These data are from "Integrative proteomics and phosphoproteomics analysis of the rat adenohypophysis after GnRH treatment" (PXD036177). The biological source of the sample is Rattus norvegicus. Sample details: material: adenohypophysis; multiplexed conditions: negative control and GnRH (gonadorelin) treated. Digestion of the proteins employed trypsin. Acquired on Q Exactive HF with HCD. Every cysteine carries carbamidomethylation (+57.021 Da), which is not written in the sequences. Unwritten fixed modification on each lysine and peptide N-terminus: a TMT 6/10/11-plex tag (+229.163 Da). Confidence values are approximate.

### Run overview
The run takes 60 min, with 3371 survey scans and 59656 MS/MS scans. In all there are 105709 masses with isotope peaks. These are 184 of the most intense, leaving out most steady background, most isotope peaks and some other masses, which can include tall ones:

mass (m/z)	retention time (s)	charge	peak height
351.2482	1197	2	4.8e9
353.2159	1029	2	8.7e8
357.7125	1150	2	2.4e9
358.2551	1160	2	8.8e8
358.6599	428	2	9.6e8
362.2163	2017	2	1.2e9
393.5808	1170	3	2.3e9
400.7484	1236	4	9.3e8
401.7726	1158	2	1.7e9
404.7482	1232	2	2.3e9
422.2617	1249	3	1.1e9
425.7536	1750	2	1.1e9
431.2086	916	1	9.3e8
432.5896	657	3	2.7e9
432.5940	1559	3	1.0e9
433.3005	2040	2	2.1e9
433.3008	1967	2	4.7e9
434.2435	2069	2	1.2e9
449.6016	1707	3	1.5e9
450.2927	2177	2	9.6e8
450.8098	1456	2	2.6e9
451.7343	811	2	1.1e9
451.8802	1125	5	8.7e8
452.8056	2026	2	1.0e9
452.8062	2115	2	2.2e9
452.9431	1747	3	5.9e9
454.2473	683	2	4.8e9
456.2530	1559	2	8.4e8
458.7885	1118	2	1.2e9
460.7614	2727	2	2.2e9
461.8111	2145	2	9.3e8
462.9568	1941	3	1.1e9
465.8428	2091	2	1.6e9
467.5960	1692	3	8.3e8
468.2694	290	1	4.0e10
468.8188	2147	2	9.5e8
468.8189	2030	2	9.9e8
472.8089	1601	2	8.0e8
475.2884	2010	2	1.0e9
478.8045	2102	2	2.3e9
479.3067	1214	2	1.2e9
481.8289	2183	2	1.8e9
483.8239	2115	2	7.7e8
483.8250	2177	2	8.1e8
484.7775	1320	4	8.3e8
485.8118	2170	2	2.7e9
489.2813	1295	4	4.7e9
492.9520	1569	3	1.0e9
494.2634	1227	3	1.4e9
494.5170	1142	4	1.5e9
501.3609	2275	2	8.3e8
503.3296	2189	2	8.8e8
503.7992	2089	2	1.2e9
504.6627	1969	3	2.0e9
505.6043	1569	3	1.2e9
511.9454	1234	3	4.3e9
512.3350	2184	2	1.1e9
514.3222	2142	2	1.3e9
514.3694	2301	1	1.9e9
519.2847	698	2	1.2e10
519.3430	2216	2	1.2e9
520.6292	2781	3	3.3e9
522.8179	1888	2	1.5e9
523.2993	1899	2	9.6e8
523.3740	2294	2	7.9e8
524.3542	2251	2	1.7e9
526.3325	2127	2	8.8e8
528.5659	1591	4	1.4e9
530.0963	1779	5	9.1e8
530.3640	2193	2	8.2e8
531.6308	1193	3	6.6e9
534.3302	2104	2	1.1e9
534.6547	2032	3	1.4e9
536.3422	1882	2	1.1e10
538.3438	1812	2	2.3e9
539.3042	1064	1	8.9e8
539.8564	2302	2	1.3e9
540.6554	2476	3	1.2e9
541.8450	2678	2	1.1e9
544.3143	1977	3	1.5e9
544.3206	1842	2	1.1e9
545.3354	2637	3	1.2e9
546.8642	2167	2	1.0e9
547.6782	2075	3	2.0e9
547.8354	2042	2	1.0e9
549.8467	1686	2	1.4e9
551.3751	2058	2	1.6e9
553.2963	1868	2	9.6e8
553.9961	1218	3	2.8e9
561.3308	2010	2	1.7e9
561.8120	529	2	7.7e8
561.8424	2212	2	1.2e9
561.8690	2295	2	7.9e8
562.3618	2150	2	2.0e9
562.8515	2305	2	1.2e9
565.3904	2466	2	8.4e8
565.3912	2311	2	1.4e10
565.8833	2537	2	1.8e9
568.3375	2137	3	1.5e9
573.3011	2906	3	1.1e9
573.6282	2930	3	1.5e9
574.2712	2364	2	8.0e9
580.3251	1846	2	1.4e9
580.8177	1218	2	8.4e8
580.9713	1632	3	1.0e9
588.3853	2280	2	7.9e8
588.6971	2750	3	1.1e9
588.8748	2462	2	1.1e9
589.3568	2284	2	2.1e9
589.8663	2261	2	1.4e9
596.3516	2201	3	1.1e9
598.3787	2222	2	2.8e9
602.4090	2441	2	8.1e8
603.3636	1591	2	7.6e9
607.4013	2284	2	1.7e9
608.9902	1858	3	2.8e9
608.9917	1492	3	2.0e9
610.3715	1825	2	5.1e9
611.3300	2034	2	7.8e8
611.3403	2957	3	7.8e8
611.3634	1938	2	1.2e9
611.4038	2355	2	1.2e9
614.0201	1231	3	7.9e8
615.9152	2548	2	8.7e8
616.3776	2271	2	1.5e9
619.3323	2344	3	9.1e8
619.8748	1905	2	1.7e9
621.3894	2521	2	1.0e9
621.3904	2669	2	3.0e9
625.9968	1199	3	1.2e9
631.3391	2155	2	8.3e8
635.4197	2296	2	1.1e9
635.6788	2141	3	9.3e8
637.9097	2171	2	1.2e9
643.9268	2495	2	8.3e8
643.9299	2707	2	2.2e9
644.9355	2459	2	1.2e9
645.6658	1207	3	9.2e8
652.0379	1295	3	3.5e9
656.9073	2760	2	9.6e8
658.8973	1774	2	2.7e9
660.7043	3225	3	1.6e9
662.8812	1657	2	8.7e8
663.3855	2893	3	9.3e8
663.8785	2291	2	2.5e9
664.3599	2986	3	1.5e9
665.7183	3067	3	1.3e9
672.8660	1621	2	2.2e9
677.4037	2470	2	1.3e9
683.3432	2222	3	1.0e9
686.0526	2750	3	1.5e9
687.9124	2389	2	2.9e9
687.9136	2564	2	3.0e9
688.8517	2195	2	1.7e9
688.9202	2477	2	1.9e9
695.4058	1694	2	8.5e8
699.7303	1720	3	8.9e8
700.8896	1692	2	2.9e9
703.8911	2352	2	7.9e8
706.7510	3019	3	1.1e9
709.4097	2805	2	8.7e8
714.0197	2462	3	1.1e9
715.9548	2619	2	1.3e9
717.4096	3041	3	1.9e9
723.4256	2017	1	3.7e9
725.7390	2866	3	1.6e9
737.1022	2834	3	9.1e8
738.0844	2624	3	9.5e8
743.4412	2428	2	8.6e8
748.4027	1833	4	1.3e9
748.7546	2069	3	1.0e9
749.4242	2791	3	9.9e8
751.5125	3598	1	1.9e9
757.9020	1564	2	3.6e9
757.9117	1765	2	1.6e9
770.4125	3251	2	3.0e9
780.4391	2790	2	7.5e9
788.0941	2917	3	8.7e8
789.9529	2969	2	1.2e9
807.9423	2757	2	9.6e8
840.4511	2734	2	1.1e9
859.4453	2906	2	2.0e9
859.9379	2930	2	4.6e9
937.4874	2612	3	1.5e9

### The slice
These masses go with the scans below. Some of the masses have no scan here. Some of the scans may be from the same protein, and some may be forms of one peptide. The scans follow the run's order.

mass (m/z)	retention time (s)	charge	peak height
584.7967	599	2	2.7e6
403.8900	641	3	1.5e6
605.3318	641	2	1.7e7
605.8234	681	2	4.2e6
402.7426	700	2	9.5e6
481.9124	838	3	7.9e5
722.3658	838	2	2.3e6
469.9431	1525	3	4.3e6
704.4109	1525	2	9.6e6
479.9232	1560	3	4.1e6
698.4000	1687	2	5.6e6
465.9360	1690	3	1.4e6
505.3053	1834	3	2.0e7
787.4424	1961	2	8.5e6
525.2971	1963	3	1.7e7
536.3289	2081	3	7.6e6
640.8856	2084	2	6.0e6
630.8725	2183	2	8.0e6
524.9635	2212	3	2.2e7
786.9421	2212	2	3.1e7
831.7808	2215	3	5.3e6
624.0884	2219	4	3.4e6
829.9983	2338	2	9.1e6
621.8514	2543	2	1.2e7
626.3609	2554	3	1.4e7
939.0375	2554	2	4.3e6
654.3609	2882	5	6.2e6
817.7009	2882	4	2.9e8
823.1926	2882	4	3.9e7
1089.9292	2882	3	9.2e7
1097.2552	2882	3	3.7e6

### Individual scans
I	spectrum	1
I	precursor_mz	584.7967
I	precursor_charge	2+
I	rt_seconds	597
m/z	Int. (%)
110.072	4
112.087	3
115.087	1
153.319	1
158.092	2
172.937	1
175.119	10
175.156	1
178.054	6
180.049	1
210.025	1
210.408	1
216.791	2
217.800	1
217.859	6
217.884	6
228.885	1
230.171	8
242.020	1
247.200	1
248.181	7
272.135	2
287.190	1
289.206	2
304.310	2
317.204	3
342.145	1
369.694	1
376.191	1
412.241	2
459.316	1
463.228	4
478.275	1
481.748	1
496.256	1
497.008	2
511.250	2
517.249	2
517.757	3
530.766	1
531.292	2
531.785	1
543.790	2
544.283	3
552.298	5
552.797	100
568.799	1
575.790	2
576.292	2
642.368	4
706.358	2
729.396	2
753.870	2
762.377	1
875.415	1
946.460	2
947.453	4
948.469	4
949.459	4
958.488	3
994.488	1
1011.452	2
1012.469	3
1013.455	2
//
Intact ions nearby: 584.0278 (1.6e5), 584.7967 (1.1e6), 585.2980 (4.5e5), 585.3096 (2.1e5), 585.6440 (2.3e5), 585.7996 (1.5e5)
Likeliest peptide: SM[+15.9949]LESSNR (confidence 0.90)
From: Dystrobrevin (Dtna, A0ABK0LZA1)
Fragment ions: 175.119 is y1; 376.191 is y3; 463.228 is y4; 317.204 is b1; 706.358 is b4; 994.488 is b7; 158.092 is y1-NH3; 272.135 is y2-NH3; 642.368 is b4-CH4SO; 729.396 is b5-CH4SO; 289.206 is a1; 552.797 is precursor-CH4SO 2+; 575.790 is precursor-H2O 2+; 576.292 is precursor-NH3 2+; 112.087 is imm. R-NH3; 230.171 is tag ion

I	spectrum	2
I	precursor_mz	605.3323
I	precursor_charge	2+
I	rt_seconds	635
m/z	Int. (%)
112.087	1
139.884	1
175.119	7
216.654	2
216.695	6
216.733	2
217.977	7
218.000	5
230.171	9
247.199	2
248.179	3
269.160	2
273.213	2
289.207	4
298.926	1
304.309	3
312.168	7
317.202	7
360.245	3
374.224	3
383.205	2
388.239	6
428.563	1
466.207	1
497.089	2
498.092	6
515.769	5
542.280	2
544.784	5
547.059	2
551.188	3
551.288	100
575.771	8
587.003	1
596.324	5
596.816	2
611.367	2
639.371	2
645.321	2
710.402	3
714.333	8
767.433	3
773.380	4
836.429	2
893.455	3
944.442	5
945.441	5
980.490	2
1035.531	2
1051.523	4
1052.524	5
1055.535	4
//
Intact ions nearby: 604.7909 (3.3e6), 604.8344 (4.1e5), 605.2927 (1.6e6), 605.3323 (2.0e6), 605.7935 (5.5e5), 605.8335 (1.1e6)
Likeliest peptide: SGPPAAGPGNR (confidence 0.99)
From: T-complex protein 1 subunit delta (Cct4, Q7TPB1)
Fragment ions: 175.119 is y1; 836.429 is y9; 893.455 is y10; 317.202 is b1; 374.224 is b2; 639.371 is b5; 710.402 is b6; 767.433 is b7; 1035.531 is b10; 289.207 is a1; 596.324 is precursor-H2O 2+; 596.816 is precursor-NH3 2+; 112.087 is imm. R-NH3; 230.171 is tag ion

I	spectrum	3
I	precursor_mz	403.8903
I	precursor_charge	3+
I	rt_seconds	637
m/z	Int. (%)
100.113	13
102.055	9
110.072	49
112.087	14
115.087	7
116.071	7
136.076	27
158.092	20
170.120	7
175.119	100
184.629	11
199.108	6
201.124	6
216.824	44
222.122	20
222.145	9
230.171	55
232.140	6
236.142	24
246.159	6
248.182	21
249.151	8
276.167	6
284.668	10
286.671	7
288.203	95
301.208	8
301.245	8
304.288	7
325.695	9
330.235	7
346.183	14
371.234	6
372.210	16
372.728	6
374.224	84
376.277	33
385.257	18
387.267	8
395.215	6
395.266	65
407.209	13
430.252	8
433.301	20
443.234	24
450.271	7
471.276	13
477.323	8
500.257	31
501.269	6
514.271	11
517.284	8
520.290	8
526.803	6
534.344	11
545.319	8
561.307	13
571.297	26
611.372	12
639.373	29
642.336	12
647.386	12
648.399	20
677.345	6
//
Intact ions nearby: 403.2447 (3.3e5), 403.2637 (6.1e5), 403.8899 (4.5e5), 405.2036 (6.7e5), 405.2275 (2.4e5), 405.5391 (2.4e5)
Same neutral mass as scan 2, in a different charge state and at about the same time. The peaks in common include scan 2's b2, b5 and y1.
Likeliest peptide: SGPPAAGPGNR (confidence 0.99)
From: T-complex protein 1 subunit delta (Cct4, Q7TPB1)
Fragment ions: 175.119 is y1; 346.183 is y3; 443.234 is y4; 222.122 is y4 2+; 500.257 is y5; 571.297 is y6; 642.336 is y7; 374.224 is b2; 471.276 is b3; 639.373 is b5; 158.092 is y1-NH3; 611.372 is a5; 112.087 is imm. R-NH3; 230.171 is tag ion

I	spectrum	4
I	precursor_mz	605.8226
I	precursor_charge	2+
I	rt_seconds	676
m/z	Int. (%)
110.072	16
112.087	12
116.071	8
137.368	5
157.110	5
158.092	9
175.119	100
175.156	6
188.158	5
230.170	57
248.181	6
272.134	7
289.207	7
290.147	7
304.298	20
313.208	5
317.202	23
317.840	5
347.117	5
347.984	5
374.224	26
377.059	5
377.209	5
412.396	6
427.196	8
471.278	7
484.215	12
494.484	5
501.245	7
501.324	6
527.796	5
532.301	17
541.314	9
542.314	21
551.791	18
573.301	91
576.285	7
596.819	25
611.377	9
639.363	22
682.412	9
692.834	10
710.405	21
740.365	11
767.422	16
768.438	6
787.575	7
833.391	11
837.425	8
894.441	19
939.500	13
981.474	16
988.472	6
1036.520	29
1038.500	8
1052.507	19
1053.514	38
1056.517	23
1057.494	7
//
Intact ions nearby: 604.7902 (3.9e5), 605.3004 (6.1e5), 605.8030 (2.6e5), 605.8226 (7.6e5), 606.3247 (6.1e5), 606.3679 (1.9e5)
Relative to scan 2, the neutral mass is about 0.98 Da heavier. The peaks in common include scan 2's b1, b2, b5, b6, b7 and y1. Moved by the same mass: that scan's b10 to 1036.520, y9 to 837.425, y10 to 894.441.
Likeliest peptide: SGPPAAGPGN[+0.9840]R (confidence 0.99)
From: T-complex protein 1 subunit delta (Cct4, Q7TPB1)
Fragment ions: 175.119 is y1; 290.147 is y2; 501.245 is y5; 740.365 is y8; 837.425 is y9; 894.441 is y10; 317.202 is b1; 374.224 is b2; 471.278 is b3; 639.363 is b5; 710.405 is b6; 767.422 is b7; 1036.520 is b10; 157.110 is y1-H2O; 158.092 is y1-NH3; 272.134 is y2-H2O; 427.196 is y4-NH3; 484.215 is y5-NH3; 289.207 is a1; 682.412 is a6; 596.819 is precursor-H2O 2+; 112.087 is imm. R-NH3; 230.170 is tag ion

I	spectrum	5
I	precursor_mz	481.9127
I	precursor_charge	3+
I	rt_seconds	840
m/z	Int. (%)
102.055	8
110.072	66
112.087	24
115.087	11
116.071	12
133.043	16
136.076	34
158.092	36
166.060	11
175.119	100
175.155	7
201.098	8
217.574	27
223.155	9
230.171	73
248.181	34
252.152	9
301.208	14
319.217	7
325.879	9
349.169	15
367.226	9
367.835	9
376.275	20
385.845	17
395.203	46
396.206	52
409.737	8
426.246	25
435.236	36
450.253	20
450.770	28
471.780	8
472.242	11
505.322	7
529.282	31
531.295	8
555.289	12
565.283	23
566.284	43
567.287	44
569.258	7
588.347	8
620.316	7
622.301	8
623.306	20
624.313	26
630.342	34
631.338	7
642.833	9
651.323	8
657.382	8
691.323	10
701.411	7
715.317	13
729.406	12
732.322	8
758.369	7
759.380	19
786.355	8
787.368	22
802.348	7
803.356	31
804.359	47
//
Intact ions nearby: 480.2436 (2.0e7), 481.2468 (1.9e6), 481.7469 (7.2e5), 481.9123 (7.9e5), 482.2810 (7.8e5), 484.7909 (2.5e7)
Likeliest peptide: QASGGVCEGPPR (confidence 0.85)
From: ADAMTS-like protein 2 (Adamtsl2, A6JTK4)
Fragment ions: 175.119 is y1; 426.246 is y4; 555.289 is y5; 715.317 is y6; 630.342 is b5; 729.406 is b6; 158.092 is y1-NH3; 701.411 is a6; 102.055 is imm. E; 112.087 is imm. R-NH3; 133.043 is imm. C(cam); 230.171 is tag ion

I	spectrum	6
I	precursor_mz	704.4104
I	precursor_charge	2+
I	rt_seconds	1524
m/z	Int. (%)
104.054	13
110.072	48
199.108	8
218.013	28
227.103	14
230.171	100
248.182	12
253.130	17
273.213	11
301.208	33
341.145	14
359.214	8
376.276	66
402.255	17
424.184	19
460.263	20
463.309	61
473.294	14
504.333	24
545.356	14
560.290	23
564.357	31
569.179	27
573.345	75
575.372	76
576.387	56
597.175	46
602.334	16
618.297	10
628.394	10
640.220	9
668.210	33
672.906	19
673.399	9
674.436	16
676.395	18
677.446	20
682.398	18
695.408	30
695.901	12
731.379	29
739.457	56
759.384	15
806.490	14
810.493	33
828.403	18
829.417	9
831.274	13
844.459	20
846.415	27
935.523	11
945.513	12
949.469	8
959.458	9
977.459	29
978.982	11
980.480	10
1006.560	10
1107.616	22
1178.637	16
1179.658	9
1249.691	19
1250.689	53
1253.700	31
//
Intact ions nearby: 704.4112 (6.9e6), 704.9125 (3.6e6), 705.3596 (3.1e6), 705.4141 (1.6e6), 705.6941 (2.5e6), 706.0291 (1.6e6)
Likeliest peptide: ATAEEITSK (confidence 0.99)
From: 2,4-dienoyl-CoA reductase [(3E)-enoyl-CoA-producing], mitochondrial (Decr1, Q64591)
Fragment ions: 376.276 is y1; 463.309 is y2; 564.357 is y3; 677.446 is y4; 806.490 is y5; 935.523 is y6; 1006.560 is y7; 1107.616 is y8; 301.208 is b1; 402.255 is b2; 473.294 is b3; 602.334 is b4; 731.379 is b5; 844.459 is b6; 945.513 is b7; 273.213 is a1; 695.408 is precursor-H2O 2+; 695.901 is precursor-NH3 2+; 230.171 is tag ion

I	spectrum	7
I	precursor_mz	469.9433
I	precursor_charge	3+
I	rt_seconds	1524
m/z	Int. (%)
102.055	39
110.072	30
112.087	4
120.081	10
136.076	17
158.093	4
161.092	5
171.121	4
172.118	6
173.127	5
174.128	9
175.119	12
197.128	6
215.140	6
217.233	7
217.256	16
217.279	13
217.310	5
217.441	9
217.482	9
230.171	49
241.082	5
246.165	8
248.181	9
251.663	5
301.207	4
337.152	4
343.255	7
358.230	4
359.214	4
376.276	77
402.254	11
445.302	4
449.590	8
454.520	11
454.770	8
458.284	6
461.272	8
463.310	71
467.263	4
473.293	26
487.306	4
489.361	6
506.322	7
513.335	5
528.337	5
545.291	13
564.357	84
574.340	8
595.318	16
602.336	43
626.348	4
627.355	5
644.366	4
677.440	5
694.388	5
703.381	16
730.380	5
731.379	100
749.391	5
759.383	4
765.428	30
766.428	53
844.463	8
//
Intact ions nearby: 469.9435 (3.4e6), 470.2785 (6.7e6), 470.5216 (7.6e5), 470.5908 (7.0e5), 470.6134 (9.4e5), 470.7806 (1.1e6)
The same neutral mass as scan 6, at another charge and at about the same time. Recurring here: scan 6's b3, b4, b5, b6, y1, y2, y3 and y4.
Likeliest peptide: ATAEEITSK (confidence 0.99)
From: 2,4-dienoyl-CoA reductase [(3E)-enoyl-CoA-producing], mitochondrial (Decr1, Q64591)
Fragment ions: 376.276 is y1; 463.310 is y2; 564.357 is y3; 677.440 is y4; 301.207 is b1; 402.254 is b2; 473.293 is b3; 602.336 is b4; 731.379 is b5; 844.463 is b6; 445.302 is a3; 574.340 is a4; 703.381 is a5; 197.128 is internal IT-H2O; 215.140 is internal IT; 102.055 is imm. E; 230.171 is tag ion

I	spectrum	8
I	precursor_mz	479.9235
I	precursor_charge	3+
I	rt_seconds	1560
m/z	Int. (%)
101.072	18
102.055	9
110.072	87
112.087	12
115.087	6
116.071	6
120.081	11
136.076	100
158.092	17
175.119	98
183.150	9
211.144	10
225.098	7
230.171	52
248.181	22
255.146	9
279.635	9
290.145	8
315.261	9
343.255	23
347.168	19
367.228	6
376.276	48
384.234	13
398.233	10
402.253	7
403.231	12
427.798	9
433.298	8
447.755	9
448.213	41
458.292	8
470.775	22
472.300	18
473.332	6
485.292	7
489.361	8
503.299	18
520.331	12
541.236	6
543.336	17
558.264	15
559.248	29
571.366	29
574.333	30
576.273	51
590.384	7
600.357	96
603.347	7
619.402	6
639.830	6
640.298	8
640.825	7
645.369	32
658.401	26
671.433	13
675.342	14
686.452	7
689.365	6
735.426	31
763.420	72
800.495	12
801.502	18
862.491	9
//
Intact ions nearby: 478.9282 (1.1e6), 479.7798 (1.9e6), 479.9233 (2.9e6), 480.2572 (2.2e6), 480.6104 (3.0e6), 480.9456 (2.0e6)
Likeliest peptide: IEAGYVQTGDR (confidence 0.99)
From: HBS1-like protein (Hbs1l, Q6AXM7)
Fragment ions: 175.119 is y1; 290.145 is y2; 347.168 is y3; 448.213 is y4; 576.273 is y5; 675.342 is y6; 343.255 is b1; 472.300 is b2; 543.336 is b3; 600.357 is b4; 763.420 is b5; 862.491 is b6; 158.092 is y1-NH3; 558.264 is y5-H2O; 559.248 is y5-NH3; 279.635 is y5-H2O 2+; 315.261 is a1; 735.426 is a5; 101.072 is imm. Q; 102.055 is imm. E; 112.087 is imm. R-NH3; 136.076 is imm. Y; 230.171 is tag ion

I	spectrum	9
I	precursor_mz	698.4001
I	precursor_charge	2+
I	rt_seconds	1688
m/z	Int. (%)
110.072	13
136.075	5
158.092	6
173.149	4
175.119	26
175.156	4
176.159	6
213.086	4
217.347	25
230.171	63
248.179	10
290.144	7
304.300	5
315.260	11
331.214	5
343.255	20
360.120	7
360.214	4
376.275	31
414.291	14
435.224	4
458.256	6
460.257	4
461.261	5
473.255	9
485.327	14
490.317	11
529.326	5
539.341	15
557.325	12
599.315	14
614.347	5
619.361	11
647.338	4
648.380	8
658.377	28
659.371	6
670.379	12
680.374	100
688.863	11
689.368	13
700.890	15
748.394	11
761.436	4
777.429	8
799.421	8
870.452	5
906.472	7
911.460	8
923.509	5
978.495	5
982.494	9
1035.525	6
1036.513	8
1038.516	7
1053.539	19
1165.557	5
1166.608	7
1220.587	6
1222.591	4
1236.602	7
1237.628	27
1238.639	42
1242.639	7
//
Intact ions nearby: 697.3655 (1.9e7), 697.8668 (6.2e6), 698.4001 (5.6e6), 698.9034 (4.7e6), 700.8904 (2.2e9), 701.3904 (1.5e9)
Likeliest peptide: IAAYEEGGK (confidence 0.99)
From: 1-phosphatidylinositol 4,5-bisphosphate phosphodiesterase beta-1 (Plcb1, P10687)
Fragment ions: 376.275 is y1; 490.317 is y3; 619.361 is y4; 748.394 is y5; 911.460 is y6; 982.494 is y7; 1053.539 is y8; 343.255 is b1; 414.291 is b2; 485.327 is b3; 648.380 is b4; 777.429 is b5; 906.472 is b6; 1035.525 is y8-H2O; 1036.513 is y8-NH3; 315.260 is a1; 136.075 is imm. Y; 230.171 is tag ion

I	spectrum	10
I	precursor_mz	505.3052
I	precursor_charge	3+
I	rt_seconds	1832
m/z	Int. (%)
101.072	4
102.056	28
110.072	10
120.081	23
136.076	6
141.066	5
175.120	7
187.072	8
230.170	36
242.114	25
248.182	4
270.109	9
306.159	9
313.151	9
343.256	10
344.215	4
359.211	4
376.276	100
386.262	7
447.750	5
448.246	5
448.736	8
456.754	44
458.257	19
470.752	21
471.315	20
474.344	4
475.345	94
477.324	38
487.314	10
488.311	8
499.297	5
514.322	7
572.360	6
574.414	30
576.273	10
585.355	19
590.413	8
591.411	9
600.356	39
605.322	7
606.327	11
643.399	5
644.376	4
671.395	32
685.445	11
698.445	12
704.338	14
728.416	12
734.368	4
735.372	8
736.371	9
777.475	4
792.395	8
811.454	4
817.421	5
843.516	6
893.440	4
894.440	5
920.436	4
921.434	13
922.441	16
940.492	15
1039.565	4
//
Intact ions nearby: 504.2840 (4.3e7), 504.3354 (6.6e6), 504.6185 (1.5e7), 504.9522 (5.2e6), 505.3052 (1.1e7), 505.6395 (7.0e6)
Likeliest peptide: IQEAGT[-18.0106]EVVK (confidence 0.65) or IQEAGTE[-18.0106]VVK (confidence 0.25)
From: Malate dehydrogenase, mitochondrial (Mdh2, P04636)
Fragment ions (best match): 376.276 is y1; 475.345 is y2; 574.414 is y3; 843.516 is y6; 343.256 is b1; 471.315 is b2; 600.356 is b3; 671.395 is b4; 728.416 is b5; 811.454 is b6; 940.492 is b7; 1039.565 is b8; 685.445 is y4-H2O; 572.360 is a3; 643.399 is a4; 141.066 is internal GT[-18.0106]; 270.109 is internal GT[-18.0106]E; 101.072 is imm. Q; 102.056 is imm. E; 230.170 is tag ion

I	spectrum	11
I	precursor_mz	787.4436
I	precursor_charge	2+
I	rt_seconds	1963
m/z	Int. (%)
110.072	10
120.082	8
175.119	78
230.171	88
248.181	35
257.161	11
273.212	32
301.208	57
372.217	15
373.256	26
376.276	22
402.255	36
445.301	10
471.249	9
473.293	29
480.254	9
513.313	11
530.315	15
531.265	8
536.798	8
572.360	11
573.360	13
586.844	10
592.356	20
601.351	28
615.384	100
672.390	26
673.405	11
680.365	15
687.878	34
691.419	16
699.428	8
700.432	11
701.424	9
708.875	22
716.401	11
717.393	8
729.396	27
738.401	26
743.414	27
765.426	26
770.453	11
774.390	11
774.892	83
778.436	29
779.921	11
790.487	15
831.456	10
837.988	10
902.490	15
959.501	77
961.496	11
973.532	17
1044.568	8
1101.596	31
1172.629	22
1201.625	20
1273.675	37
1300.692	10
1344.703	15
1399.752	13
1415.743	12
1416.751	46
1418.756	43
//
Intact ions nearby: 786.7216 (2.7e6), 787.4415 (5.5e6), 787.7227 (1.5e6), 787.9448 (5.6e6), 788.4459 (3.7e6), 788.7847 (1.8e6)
Likeliest peptide: ATAGAAATDLEVVR (confidence 0.99)
From: GPI-anchor transamidase component PIGS (Pigs, Q5XI31)
Fragment ions: 175.119 is y1; 373.256 is y3; 615.384 is y5; 831.456 is y7; 902.490 is y8; 973.532 is y9; 1044.568 is y10; 1101.596 is y11; 1172.629 is y12; 1273.675 is y13; 301.208 is b1; 402.255 is b2; 473.293 is b3; 530.315 is b4; 601.351 is b5; 672.390 is b6; 959.501 is b9; 1201.625 is b11; 1300.692 is b12; 1399.752 is b13; 257.161 is y2-NH3; 273.212 is a1; 445.301 is a3; 573.360 is a5; 778.436 is precursor-H2O 2+; 230.171 is tag ion

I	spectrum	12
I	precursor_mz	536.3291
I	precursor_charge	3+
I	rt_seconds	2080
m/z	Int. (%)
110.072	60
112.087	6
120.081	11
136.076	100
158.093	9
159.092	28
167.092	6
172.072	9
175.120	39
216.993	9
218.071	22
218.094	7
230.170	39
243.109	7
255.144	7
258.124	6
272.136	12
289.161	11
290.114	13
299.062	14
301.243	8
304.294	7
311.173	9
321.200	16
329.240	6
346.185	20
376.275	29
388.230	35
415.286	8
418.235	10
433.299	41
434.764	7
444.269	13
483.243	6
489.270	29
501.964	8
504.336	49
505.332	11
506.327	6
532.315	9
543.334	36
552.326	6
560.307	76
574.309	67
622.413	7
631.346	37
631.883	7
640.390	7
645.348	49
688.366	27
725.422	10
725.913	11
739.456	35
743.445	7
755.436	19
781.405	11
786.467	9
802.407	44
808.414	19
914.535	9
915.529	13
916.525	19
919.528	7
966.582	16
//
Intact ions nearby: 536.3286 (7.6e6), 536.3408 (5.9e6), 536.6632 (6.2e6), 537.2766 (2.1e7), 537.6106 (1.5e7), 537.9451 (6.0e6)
Likeliest peptide: VN[+0.9840]VPVIGGHAGK (confidence 0.99)
From: Malate dehydrogenase, mitochondrial (Mdh2, P04636)
Fragment ions: 376.275 is y1; 433.299 is y2; 504.336 is y3; 321.200 is y4 2+; 755.436 is y6; 434.764 is y7 2+; 329.240 is b1; 444.269 is b2; 543.334 is b3; 640.390 is b4; 739.456 is b5; 966.582 is b8; 552.326 is b9 2+; 415.286 is y2-H2O; 301.243 is a1; 110.072 is imm. H; 230.170 is tag ion

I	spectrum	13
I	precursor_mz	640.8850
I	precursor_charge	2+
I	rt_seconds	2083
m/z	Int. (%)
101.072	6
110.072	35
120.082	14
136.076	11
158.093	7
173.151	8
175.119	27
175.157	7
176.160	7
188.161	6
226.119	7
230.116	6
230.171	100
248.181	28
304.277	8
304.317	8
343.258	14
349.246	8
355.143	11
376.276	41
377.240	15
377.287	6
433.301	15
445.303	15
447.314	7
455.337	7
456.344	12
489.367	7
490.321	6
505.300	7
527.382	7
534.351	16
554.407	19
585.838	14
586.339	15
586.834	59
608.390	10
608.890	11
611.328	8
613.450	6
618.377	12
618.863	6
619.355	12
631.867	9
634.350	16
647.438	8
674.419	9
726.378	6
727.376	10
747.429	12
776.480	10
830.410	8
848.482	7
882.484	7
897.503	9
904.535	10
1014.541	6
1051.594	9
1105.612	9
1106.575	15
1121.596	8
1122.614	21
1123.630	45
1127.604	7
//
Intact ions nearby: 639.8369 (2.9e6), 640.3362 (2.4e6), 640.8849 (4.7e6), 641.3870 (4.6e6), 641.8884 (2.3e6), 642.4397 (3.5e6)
Likeliest peptide: FQEITGK (confidence 0.99)
From: HBS1-like protein (Hbs1l, Q6AXM7)
Fragment ions: 376.276 is y1; 433.301 is y2; 534.351 is y3; 647.438 is y4; 776.480 is y5; 904.535 is y6; 377.240 is b1; 505.300 is b2; 634.350 is b3; 747.429 is b4; 848.482 is b5; 349.246 is a1; 101.072 is imm. Q; 120.082 is imm. F; 230.171 is tag ion

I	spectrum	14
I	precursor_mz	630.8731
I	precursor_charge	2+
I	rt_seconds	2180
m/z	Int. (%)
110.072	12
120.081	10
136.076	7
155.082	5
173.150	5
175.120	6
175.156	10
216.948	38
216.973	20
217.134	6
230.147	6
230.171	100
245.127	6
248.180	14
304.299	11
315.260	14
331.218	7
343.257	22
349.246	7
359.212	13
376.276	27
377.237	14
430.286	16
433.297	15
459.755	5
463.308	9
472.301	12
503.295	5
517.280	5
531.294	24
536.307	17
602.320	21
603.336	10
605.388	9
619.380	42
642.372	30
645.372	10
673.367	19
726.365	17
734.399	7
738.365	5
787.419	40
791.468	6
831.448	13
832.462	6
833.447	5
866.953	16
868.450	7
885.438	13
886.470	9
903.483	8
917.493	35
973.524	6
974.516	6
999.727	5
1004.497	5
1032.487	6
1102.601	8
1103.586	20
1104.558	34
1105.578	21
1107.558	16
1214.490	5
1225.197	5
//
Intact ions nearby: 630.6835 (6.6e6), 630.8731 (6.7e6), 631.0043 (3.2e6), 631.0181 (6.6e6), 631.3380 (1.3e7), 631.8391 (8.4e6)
Likeliest peptide: LSPN[+0.9840]GWK (confidence 0.98)
From: 2,4-dienoyl-CoA reductase [(3E)-enoyl-CoA-producing], mitochondrial (Decr1, Q64591)
Fragment ions: 376.276 is y1; 619.380 is y3; 734.399 is y4; 831.448 is y5; 459.755 is y6 2+; 343.257 is b1; 430.286 is b2; 642.372 is b4; 868.450 is b6-NH3; 315.260 is a1; 230.171 is tag ion

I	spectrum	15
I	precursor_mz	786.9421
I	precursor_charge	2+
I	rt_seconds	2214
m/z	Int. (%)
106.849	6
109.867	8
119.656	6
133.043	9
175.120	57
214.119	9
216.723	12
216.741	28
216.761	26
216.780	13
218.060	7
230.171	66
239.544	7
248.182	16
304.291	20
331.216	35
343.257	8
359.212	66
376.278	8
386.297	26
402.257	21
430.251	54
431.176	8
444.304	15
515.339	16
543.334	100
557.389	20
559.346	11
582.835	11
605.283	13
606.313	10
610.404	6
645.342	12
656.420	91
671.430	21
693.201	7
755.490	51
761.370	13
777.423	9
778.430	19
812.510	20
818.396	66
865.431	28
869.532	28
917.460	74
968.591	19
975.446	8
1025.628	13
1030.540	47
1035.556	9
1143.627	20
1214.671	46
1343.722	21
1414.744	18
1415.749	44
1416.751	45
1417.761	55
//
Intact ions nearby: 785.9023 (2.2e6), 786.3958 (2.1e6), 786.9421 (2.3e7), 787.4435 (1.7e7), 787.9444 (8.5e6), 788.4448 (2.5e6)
Likeliest peptide: EALIVGGVGCNVR (confidence 0.99)
From: tRNA N6-adenosine threonylcarbamoyltransferase (Osgep, Q9WVS2)
Fragment ions: 175.120 is y1; 605.283 is y5; 761.370 is y7; 818.396 is y8; 917.460 is y9; 1030.540 is y10; 1143.627 is y11; 1214.671 is y12; 359.212 is b1; 430.251 is b2; 543.334 is b3; 656.420 is b4; 755.490 is b5; 812.510 is b6; 869.532 is b7; 968.591 is b8; 1025.628 is b9; 331.216 is a1; 402.257 is a2; 515.339 is a3; 778.430 is precursor-NH3 2+; 214.119 is internal NV; 218.060 is internal GC; 133.043 is imm. C(cam); 230.171 is tag ion

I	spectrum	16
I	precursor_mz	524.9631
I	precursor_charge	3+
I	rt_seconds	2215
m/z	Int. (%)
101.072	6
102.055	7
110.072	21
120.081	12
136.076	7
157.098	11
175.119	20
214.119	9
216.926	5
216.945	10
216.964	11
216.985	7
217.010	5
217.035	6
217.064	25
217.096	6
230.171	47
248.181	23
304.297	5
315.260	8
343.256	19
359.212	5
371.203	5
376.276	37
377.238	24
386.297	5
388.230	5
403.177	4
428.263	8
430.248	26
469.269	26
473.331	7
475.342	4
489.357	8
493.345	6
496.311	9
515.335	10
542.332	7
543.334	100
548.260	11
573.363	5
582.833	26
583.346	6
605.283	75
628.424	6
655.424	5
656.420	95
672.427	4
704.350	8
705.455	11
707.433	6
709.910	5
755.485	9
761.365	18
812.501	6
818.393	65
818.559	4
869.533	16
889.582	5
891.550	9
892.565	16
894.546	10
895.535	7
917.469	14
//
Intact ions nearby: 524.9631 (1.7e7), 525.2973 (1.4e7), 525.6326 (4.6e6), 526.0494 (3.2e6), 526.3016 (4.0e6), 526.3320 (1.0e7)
The same neutral mass as scan 15, at another charge and at about the same time. The peaks in common include that scan's b5, b6, b7, y1, y5, y7, y8 and y9.
Likeliest peptide: EALIVGGVGCNVR (confidence 0.99)
From: tRNA N6-adenosine threonylcarbamoyltransferase (Osgep, Q9WVS2)
Fragment ions: 175.119 is y1; 388.230 is y3; 548.260 is y4; 605.283 is y5; 704.350 is y6; 761.365 is y7; 818.393 is y8; 917.469 is y9; 359.212 is b1; 430.248 is b2; 543.334 is b3; 656.420 is b4; 755.485 is b5; 812.501 is b6; 869.533 is b7; 371.203 is y3-NH3; 515.335 is a3; 628.424 is a4; 157.098 is internal VG; 214.119 is internal NV; 102.055 is imm. E; 230.171 is tag ion

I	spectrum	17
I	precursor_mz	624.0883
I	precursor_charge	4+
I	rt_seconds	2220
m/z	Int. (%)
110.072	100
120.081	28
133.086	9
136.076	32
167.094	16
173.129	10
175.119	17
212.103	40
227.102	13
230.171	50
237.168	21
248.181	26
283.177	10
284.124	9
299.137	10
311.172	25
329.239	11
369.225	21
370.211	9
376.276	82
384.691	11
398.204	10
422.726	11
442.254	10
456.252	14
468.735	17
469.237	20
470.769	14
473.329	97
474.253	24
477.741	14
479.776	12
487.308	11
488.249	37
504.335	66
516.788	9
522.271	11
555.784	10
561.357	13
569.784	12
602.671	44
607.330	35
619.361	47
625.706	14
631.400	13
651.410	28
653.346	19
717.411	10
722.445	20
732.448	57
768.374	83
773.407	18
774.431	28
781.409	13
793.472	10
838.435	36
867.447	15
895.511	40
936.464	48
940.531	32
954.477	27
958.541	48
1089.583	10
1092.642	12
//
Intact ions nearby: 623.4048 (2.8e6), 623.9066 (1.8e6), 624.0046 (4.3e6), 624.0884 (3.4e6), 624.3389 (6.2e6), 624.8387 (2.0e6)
Likeliest peptide: GPPGDDVSIASPNVPETGTPK (confidence 0.90)
From: HBS1-like protein (Hbs1l, Q6AXM7)
Fragment ions: 376.276 is y1; 473.329 is y2; 237.168 is y2 2+; 631.400 is y4; 732.448 is y5; 958.541 is y7; 479.776 is y7 2+; 653.346 is b5; 768.374 is b6; 867.447 is b7; 954.477 is b8; 940.531 is y7-H2O; 470.769 is y7-H2O 2+; 936.464 is b8-H2O; 299.137 is internal SPN; 311.172 is internal PNV; 398.204 is internal SPNV; 230.171 is tag ion
Looks chimeric with: SM[+15.9949]GFIGHYLDQK, charge 3, m/z 624.00; its peaks: 504.335 is y2; 619.361 is y3; 781.409 is b5; 838.435 is b6; 895.511 is y5

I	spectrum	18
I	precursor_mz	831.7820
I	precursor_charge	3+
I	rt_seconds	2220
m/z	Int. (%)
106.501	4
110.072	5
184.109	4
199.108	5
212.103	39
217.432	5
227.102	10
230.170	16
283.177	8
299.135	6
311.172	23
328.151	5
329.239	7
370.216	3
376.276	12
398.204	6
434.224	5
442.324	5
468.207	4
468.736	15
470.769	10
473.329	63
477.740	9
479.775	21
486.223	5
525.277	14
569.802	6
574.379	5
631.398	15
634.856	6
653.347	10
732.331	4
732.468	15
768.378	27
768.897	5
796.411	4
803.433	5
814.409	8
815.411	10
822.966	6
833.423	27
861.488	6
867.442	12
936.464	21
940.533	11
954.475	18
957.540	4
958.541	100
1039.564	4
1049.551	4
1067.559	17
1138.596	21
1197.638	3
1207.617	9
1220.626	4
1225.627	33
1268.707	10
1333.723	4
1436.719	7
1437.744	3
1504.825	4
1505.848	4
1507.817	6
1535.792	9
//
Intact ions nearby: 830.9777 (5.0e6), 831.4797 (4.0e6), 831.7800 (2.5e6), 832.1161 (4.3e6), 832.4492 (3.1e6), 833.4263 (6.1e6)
The same neutral mass as scan 17, in a different charge state and at about the same time. The peaks in common include that scan's b6, b7, b8, y1, y2, y4, y7 and y7 2+.
Likeliest peptide: GPPGDDVSIASPNVPETGTPK (confidence 0.99)
From: HBS1-like protein (Hbs1l, Q6AXM7)
Fragment ions: 376.276 is y1; 473.329 is y2; 574.379 is y3; 631.398 is y4; 861.488 is y6; 958.541 is y7; 479.775 is y7 2+; 1268.707 is y10; 634.856 is y10 2+; 653.347 is b5; 768.378 is b6; 867.442 is b7; 954.475 is b8; 1067.559 is b9; 1138.596 is b10; 1225.627 is b11; 1436.719 is b13; 1535.792 is b14; 940.533 is y7-H2O; 470.769 is y7-H2O 2+; 936.464 is b8-H2O; 1049.551 is b9-H2O; 1207.617 is b11-H2O; 1039.564 is a9; 1197.638 is a11; 184.109 is internal PN-CO; 199.108 is internal TP; 212.103 is internal PN; 227.102 is internal PE; 299.135 is internal SPN; 311.172 is internal PNV; 328.151 is internal PET; 398.204 is internal SPNV; 486.223 is internal PETGT; 230.170 is tag ion

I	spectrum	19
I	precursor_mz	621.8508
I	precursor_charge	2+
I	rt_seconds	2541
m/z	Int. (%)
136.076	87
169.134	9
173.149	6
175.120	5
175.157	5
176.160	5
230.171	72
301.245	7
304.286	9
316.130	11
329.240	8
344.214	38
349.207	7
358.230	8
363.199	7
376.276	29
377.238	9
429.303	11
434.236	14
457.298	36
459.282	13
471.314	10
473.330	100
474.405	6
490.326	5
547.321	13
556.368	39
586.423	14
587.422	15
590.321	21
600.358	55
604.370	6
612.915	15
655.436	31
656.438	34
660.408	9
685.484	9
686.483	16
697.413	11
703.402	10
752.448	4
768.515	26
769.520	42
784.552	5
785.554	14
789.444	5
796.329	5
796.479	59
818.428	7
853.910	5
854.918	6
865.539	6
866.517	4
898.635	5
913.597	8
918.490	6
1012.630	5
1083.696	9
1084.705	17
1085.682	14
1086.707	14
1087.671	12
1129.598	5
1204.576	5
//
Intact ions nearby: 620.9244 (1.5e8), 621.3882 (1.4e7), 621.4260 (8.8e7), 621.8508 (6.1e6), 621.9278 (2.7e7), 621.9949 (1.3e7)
Likeliest peptide: no reliable match
Seems to contain ions of: TQMLDQEELLASTR, charge 3, m/z 622.00; its peaks: 175.120 is y1; 363.199 is y3; 434.236 is y4; 547.321 is y5; 590.321 is b3; 660.408 is y6; 703.402 is b4; 789.444 is y7; 818.428 is b5; 918.490 is y8; 1204.576 is b8

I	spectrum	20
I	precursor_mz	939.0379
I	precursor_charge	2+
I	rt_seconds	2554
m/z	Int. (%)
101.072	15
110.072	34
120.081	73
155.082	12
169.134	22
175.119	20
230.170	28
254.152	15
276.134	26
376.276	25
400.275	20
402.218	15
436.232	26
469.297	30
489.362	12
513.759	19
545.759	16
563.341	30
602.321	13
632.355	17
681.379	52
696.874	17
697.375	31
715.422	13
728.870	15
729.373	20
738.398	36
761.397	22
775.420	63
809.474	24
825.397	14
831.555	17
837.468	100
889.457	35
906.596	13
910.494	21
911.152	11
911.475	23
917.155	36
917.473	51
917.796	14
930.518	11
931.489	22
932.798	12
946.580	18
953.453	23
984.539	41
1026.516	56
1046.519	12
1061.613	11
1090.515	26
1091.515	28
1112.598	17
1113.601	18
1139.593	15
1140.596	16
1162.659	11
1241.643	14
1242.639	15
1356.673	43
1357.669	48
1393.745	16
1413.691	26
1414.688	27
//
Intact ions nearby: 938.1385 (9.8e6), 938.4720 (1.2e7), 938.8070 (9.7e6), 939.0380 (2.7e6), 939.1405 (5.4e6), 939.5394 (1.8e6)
Likeliest peptide: GDVTITN[+0.9840]DGATILK (confidence 0.85)
From: T-complex protein 1 subunit delta (Cct4, Q7TPB1) (or a close relative)
Fragment ions: 376.276 is y1; 489.362 is y2; 831.555 is y6; 946.580 is y7; 1061.613 is y8; 1162.659 is y9; 402.218 is b2; 715.422 is b5; 931.489 is b7; 1046.519 is b8; 930.518 is precursor-NH3 2+; 230.170 is tag ion

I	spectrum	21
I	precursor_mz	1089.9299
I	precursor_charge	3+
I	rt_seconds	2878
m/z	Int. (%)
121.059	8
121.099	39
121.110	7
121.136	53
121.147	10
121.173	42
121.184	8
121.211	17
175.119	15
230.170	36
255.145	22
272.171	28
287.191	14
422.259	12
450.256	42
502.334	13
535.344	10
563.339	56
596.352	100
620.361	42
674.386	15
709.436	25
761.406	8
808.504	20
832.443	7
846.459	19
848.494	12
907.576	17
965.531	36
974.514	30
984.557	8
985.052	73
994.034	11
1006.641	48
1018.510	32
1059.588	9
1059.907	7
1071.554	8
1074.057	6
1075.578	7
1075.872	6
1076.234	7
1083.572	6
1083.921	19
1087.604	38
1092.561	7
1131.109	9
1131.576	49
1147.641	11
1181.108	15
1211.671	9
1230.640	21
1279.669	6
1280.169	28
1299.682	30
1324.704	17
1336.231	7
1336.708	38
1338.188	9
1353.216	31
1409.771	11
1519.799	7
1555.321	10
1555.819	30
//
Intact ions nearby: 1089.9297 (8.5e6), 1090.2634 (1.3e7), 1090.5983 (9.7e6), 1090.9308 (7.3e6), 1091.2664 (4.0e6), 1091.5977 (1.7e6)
Likeliest peptide: GYLGPEQLPDCLKGCDVVVIPAGVPR (confidence 0.99)
From: Malate dehydrogenase, mitochondrial (Mdh2, P04636)
Fragment ions: 175.119 is y1; 272.171 is y2; 596.352 is y6; 709.436 is y7; 808.504 is y8; 907.576 is y9; 1006.641 is y10; 848.494 is y14 2+; 985.052 is y16 2+; 1147.641 is y19 2+; 1211.671 is y20 2+; 1324.704 is y22 2+; 1353.216 is y23 2+; 1409.771 is y24 2+; 287.191 is b1; 450.256 is b2; 563.339 is b3; 620.361 is b4; 846.459 is b6; 974.514 is b7; 1087.604 is b8; 1299.682 is b10; 965.531 is b13 2+; 994.034 is b14 2+; 1074.057 is b15 2+; 1131.576 is b16 2+; 1181.108 is b17 2+; 1230.640 is b18 2+; 1280.169 is b19 2+; 1336.708 is b20 2+; 255.145 is y2-NH3; 422.259 is a2; 535.344 is a3; 1083.921 is precursor-H2O 3+; 230.170 is tag ion

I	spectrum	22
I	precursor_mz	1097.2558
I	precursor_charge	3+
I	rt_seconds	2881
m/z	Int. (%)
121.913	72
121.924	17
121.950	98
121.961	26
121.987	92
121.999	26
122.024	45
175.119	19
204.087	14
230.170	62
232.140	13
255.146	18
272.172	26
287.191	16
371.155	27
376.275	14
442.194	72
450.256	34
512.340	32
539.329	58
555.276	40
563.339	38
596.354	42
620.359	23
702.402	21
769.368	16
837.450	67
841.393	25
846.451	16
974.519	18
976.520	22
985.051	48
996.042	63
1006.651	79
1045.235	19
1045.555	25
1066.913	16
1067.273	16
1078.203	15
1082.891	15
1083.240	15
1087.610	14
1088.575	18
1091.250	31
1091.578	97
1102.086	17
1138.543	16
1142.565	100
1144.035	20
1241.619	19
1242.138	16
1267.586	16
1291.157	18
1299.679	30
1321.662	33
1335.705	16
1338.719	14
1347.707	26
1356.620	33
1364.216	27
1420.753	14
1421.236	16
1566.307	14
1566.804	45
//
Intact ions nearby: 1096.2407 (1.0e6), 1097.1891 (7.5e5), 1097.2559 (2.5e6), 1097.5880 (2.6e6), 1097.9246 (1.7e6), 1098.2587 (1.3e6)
Compared with scan 21, this peptide measures about 21.98 Da heavier. Shared peaks include that scan's b6, b7, b8, y1, y2, y6, y10 and y16 2+. Shifted by that mass, divided by the ion's charge: that scan's b10 to 1321.662, b13 2+ to 976.520, b16 2+ to 1142.565, b18 2+ to 1241.619, b19 2+ to 1291.157.
Likeliest peptide: GYLGPEQLPDCLKGCDVVVIPAGVPR + a sodium ion in place of a proton (+21.982 Da) (site open) (confidence 0.90)
From: Malate dehydrogenase, mitochondrial (Mdh2, P04636)
Fragment ions: 175.119 is y1; 272.172 is y2; 596.354 is y6; 1006.651 is y10; 1338.719 is y13; 985.051 is y16 2+; 1102.086 is y18 2+; 1335.705 is y22 2+; 1364.216 is y23 2+; 1420.753 is y24 2+; 287.191 is b1; 450.256 is b2; 563.339 is b3; 620.359 is b4; 846.451 is b6; 974.519 is b7; 1087.610 is b8; 1321.662 is b10; 976.520 is b13 2+; 1142.565 is b16 2+; 1241.619 is b18 2+; 1291.157 is b19 2+; 1347.707 is b20 2+; 255.146 is y2-NH3; 996.042 is b14-H2O 2+; 1091.250 is precursor-H2O 3+; 1091.578 is precursor-NH3 3+; 230.170 is tag ion

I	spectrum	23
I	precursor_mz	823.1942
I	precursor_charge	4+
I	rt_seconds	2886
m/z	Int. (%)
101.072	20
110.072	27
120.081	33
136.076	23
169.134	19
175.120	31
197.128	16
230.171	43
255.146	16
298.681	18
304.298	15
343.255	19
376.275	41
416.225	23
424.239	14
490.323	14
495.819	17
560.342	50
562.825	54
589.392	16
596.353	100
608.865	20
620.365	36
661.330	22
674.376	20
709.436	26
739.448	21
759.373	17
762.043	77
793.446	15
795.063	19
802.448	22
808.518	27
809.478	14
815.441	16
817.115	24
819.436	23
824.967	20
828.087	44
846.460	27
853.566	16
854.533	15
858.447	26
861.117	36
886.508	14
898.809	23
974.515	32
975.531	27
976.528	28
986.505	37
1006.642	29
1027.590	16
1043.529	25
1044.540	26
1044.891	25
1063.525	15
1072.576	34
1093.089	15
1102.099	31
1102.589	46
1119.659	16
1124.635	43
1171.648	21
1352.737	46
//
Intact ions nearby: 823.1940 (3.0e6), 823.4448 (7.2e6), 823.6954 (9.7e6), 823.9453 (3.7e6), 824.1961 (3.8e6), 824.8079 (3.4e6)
Likeliest peptide: GYLGPEQLPDCLKGCDVVVIPAGVPR + a sodium ion in place of a proton (+21.982 Da) (site open) (confidence 0.40)
From: Malate dehydrogenase, mitochondrial (Mdh2, P04636), if the peptide is right
Fragment ions: 175.120 is y1; 596.353 is y6; 298.681 is y6 2+; 709.436 is y7; 808.518 is y8; 1006.642 is y10; 1102.099 is y18 2+; 815.441 is y20 3+; 858.447 is y21 3+; 620.365 is b4; 846.460 is b6; 974.515 is b7; 976.528 is b13 2+; 255.146 is y2-NH3; 1044.540 is y17-H2O 2+; 1093.089 is y18-H2O 2+; 101.072 is imm. Q; 136.076 is imm. Y; 230.171 is tag ion

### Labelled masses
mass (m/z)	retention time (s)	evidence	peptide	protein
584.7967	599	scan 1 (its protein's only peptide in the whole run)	SM[+15.9949]LESSNR	Dtna (rests on one peptide)
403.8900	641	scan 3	SGPPAAGPGNR	Cct4
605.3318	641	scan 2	SGPPAAGPGNR	Cct4
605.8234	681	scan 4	SGPPAAGPGN[+0.9840]R	Cct4
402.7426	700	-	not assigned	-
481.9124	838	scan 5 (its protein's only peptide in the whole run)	QASGGVCEGPPR	Adamtsl2 (rests on one peptide)
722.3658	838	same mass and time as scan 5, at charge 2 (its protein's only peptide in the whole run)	QASGGVCEGPPR	Adamtsl2 (rests on one peptide)
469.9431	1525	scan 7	ATAEEITSK	Decr1
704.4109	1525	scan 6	ATAEEITSK	Decr1
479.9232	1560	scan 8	IEAGYVQTGDR	Hbs1l
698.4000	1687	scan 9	IAAYEEGGK	Plcb1
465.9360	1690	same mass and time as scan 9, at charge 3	IAAYEEGGK	Plcb1
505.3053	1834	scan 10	IQEAGT[-18.0106]EVVK (site uncertain)	Mdh2
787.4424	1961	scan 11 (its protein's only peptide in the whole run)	ATAGAAATDLEVVR	Pigs (rests on one peptide)
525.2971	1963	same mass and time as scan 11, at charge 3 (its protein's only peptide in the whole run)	ATAGAAATDLEVVR	Pigs (rests on one peptide)
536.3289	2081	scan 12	VN[+0.9840]VPVIGGHAGK	Mdh2
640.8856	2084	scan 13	FQEITGK	Hbs1l
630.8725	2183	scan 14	LSPN[+0.9840]GWK	Decr1
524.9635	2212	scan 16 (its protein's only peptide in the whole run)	EALIVGGVGCNVR	Osgep (rests on one peptide)
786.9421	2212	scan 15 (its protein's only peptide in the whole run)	EALIVGGVGCNVR	Osgep (rests on one peptide)
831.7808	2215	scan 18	GPPGDDVSIASPNVPETGTPK	Hbs1l
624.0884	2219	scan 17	GPPGDDVSIASPNVPETGTPK	Hbs1l
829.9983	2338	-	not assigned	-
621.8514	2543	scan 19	not assigned	-
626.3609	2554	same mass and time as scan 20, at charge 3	GDVTITN[+0.9840]DGATILK	Cct4 (or a close relative)
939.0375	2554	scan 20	GDVTITN[+0.9840]DGATILK	Cct4 (or a close relative)
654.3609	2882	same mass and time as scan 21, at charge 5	GYLGPEQLPDCLKGCDVVVIPAGVPR	Mdh2
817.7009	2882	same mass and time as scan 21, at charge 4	GYLGPEQLPDCLKGCDVVVIPAGVPR	Mdh2
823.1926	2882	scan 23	GYLGPEQLPDCLKGCDVVVIPAGVPR, carrying a sodium ion in place of a proton (+21.982 Da) at an undetermined site (only a guess)	Mdh2, if the peptide is right
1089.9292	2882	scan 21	GYLGPEQLPDCLKGCDVVVIPAGVPR	Mdh2
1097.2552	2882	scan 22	GYLGPEQLPDCLKGCDVVVIPAGVPR plus a sodium ion in place of a proton (+21.982 Da), site not determined	Mdh2

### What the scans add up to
- Scans 2, 3, 4 and 20: 2 peptides of T-complex protein 1 subunit delta (Cct4, Q7TPB1). These scans cover residues 9-19 and 66-79 of its 539 residues. 1 of the peptides could also come from a close relative.
- Scans 6, 7 and 14: 2 peptides of 2,4-dienoyl-CoA reductase [(3E)-enoyl-CoA-producing], mitochondrial (Decr1, Q64591). These scans cover residues 98-106 and 156-162 of its 335 residues.
- Scans 8, 13, 17 and 18: 3 peptides of HBS1-like protein (Hbs1l, Q6AXM7). These scans cover residues 189-209, 413-419 and 504-514 of its 679 residues.
- Scans 10, 12, 21 and 22: 3 peptides of Malate dehydrogenase, mitochondrial (Mdh2, P04636). These scans cover residues 79-104, 192-203 and 230-239 of its 338 residues. Scan 23 may belong here too.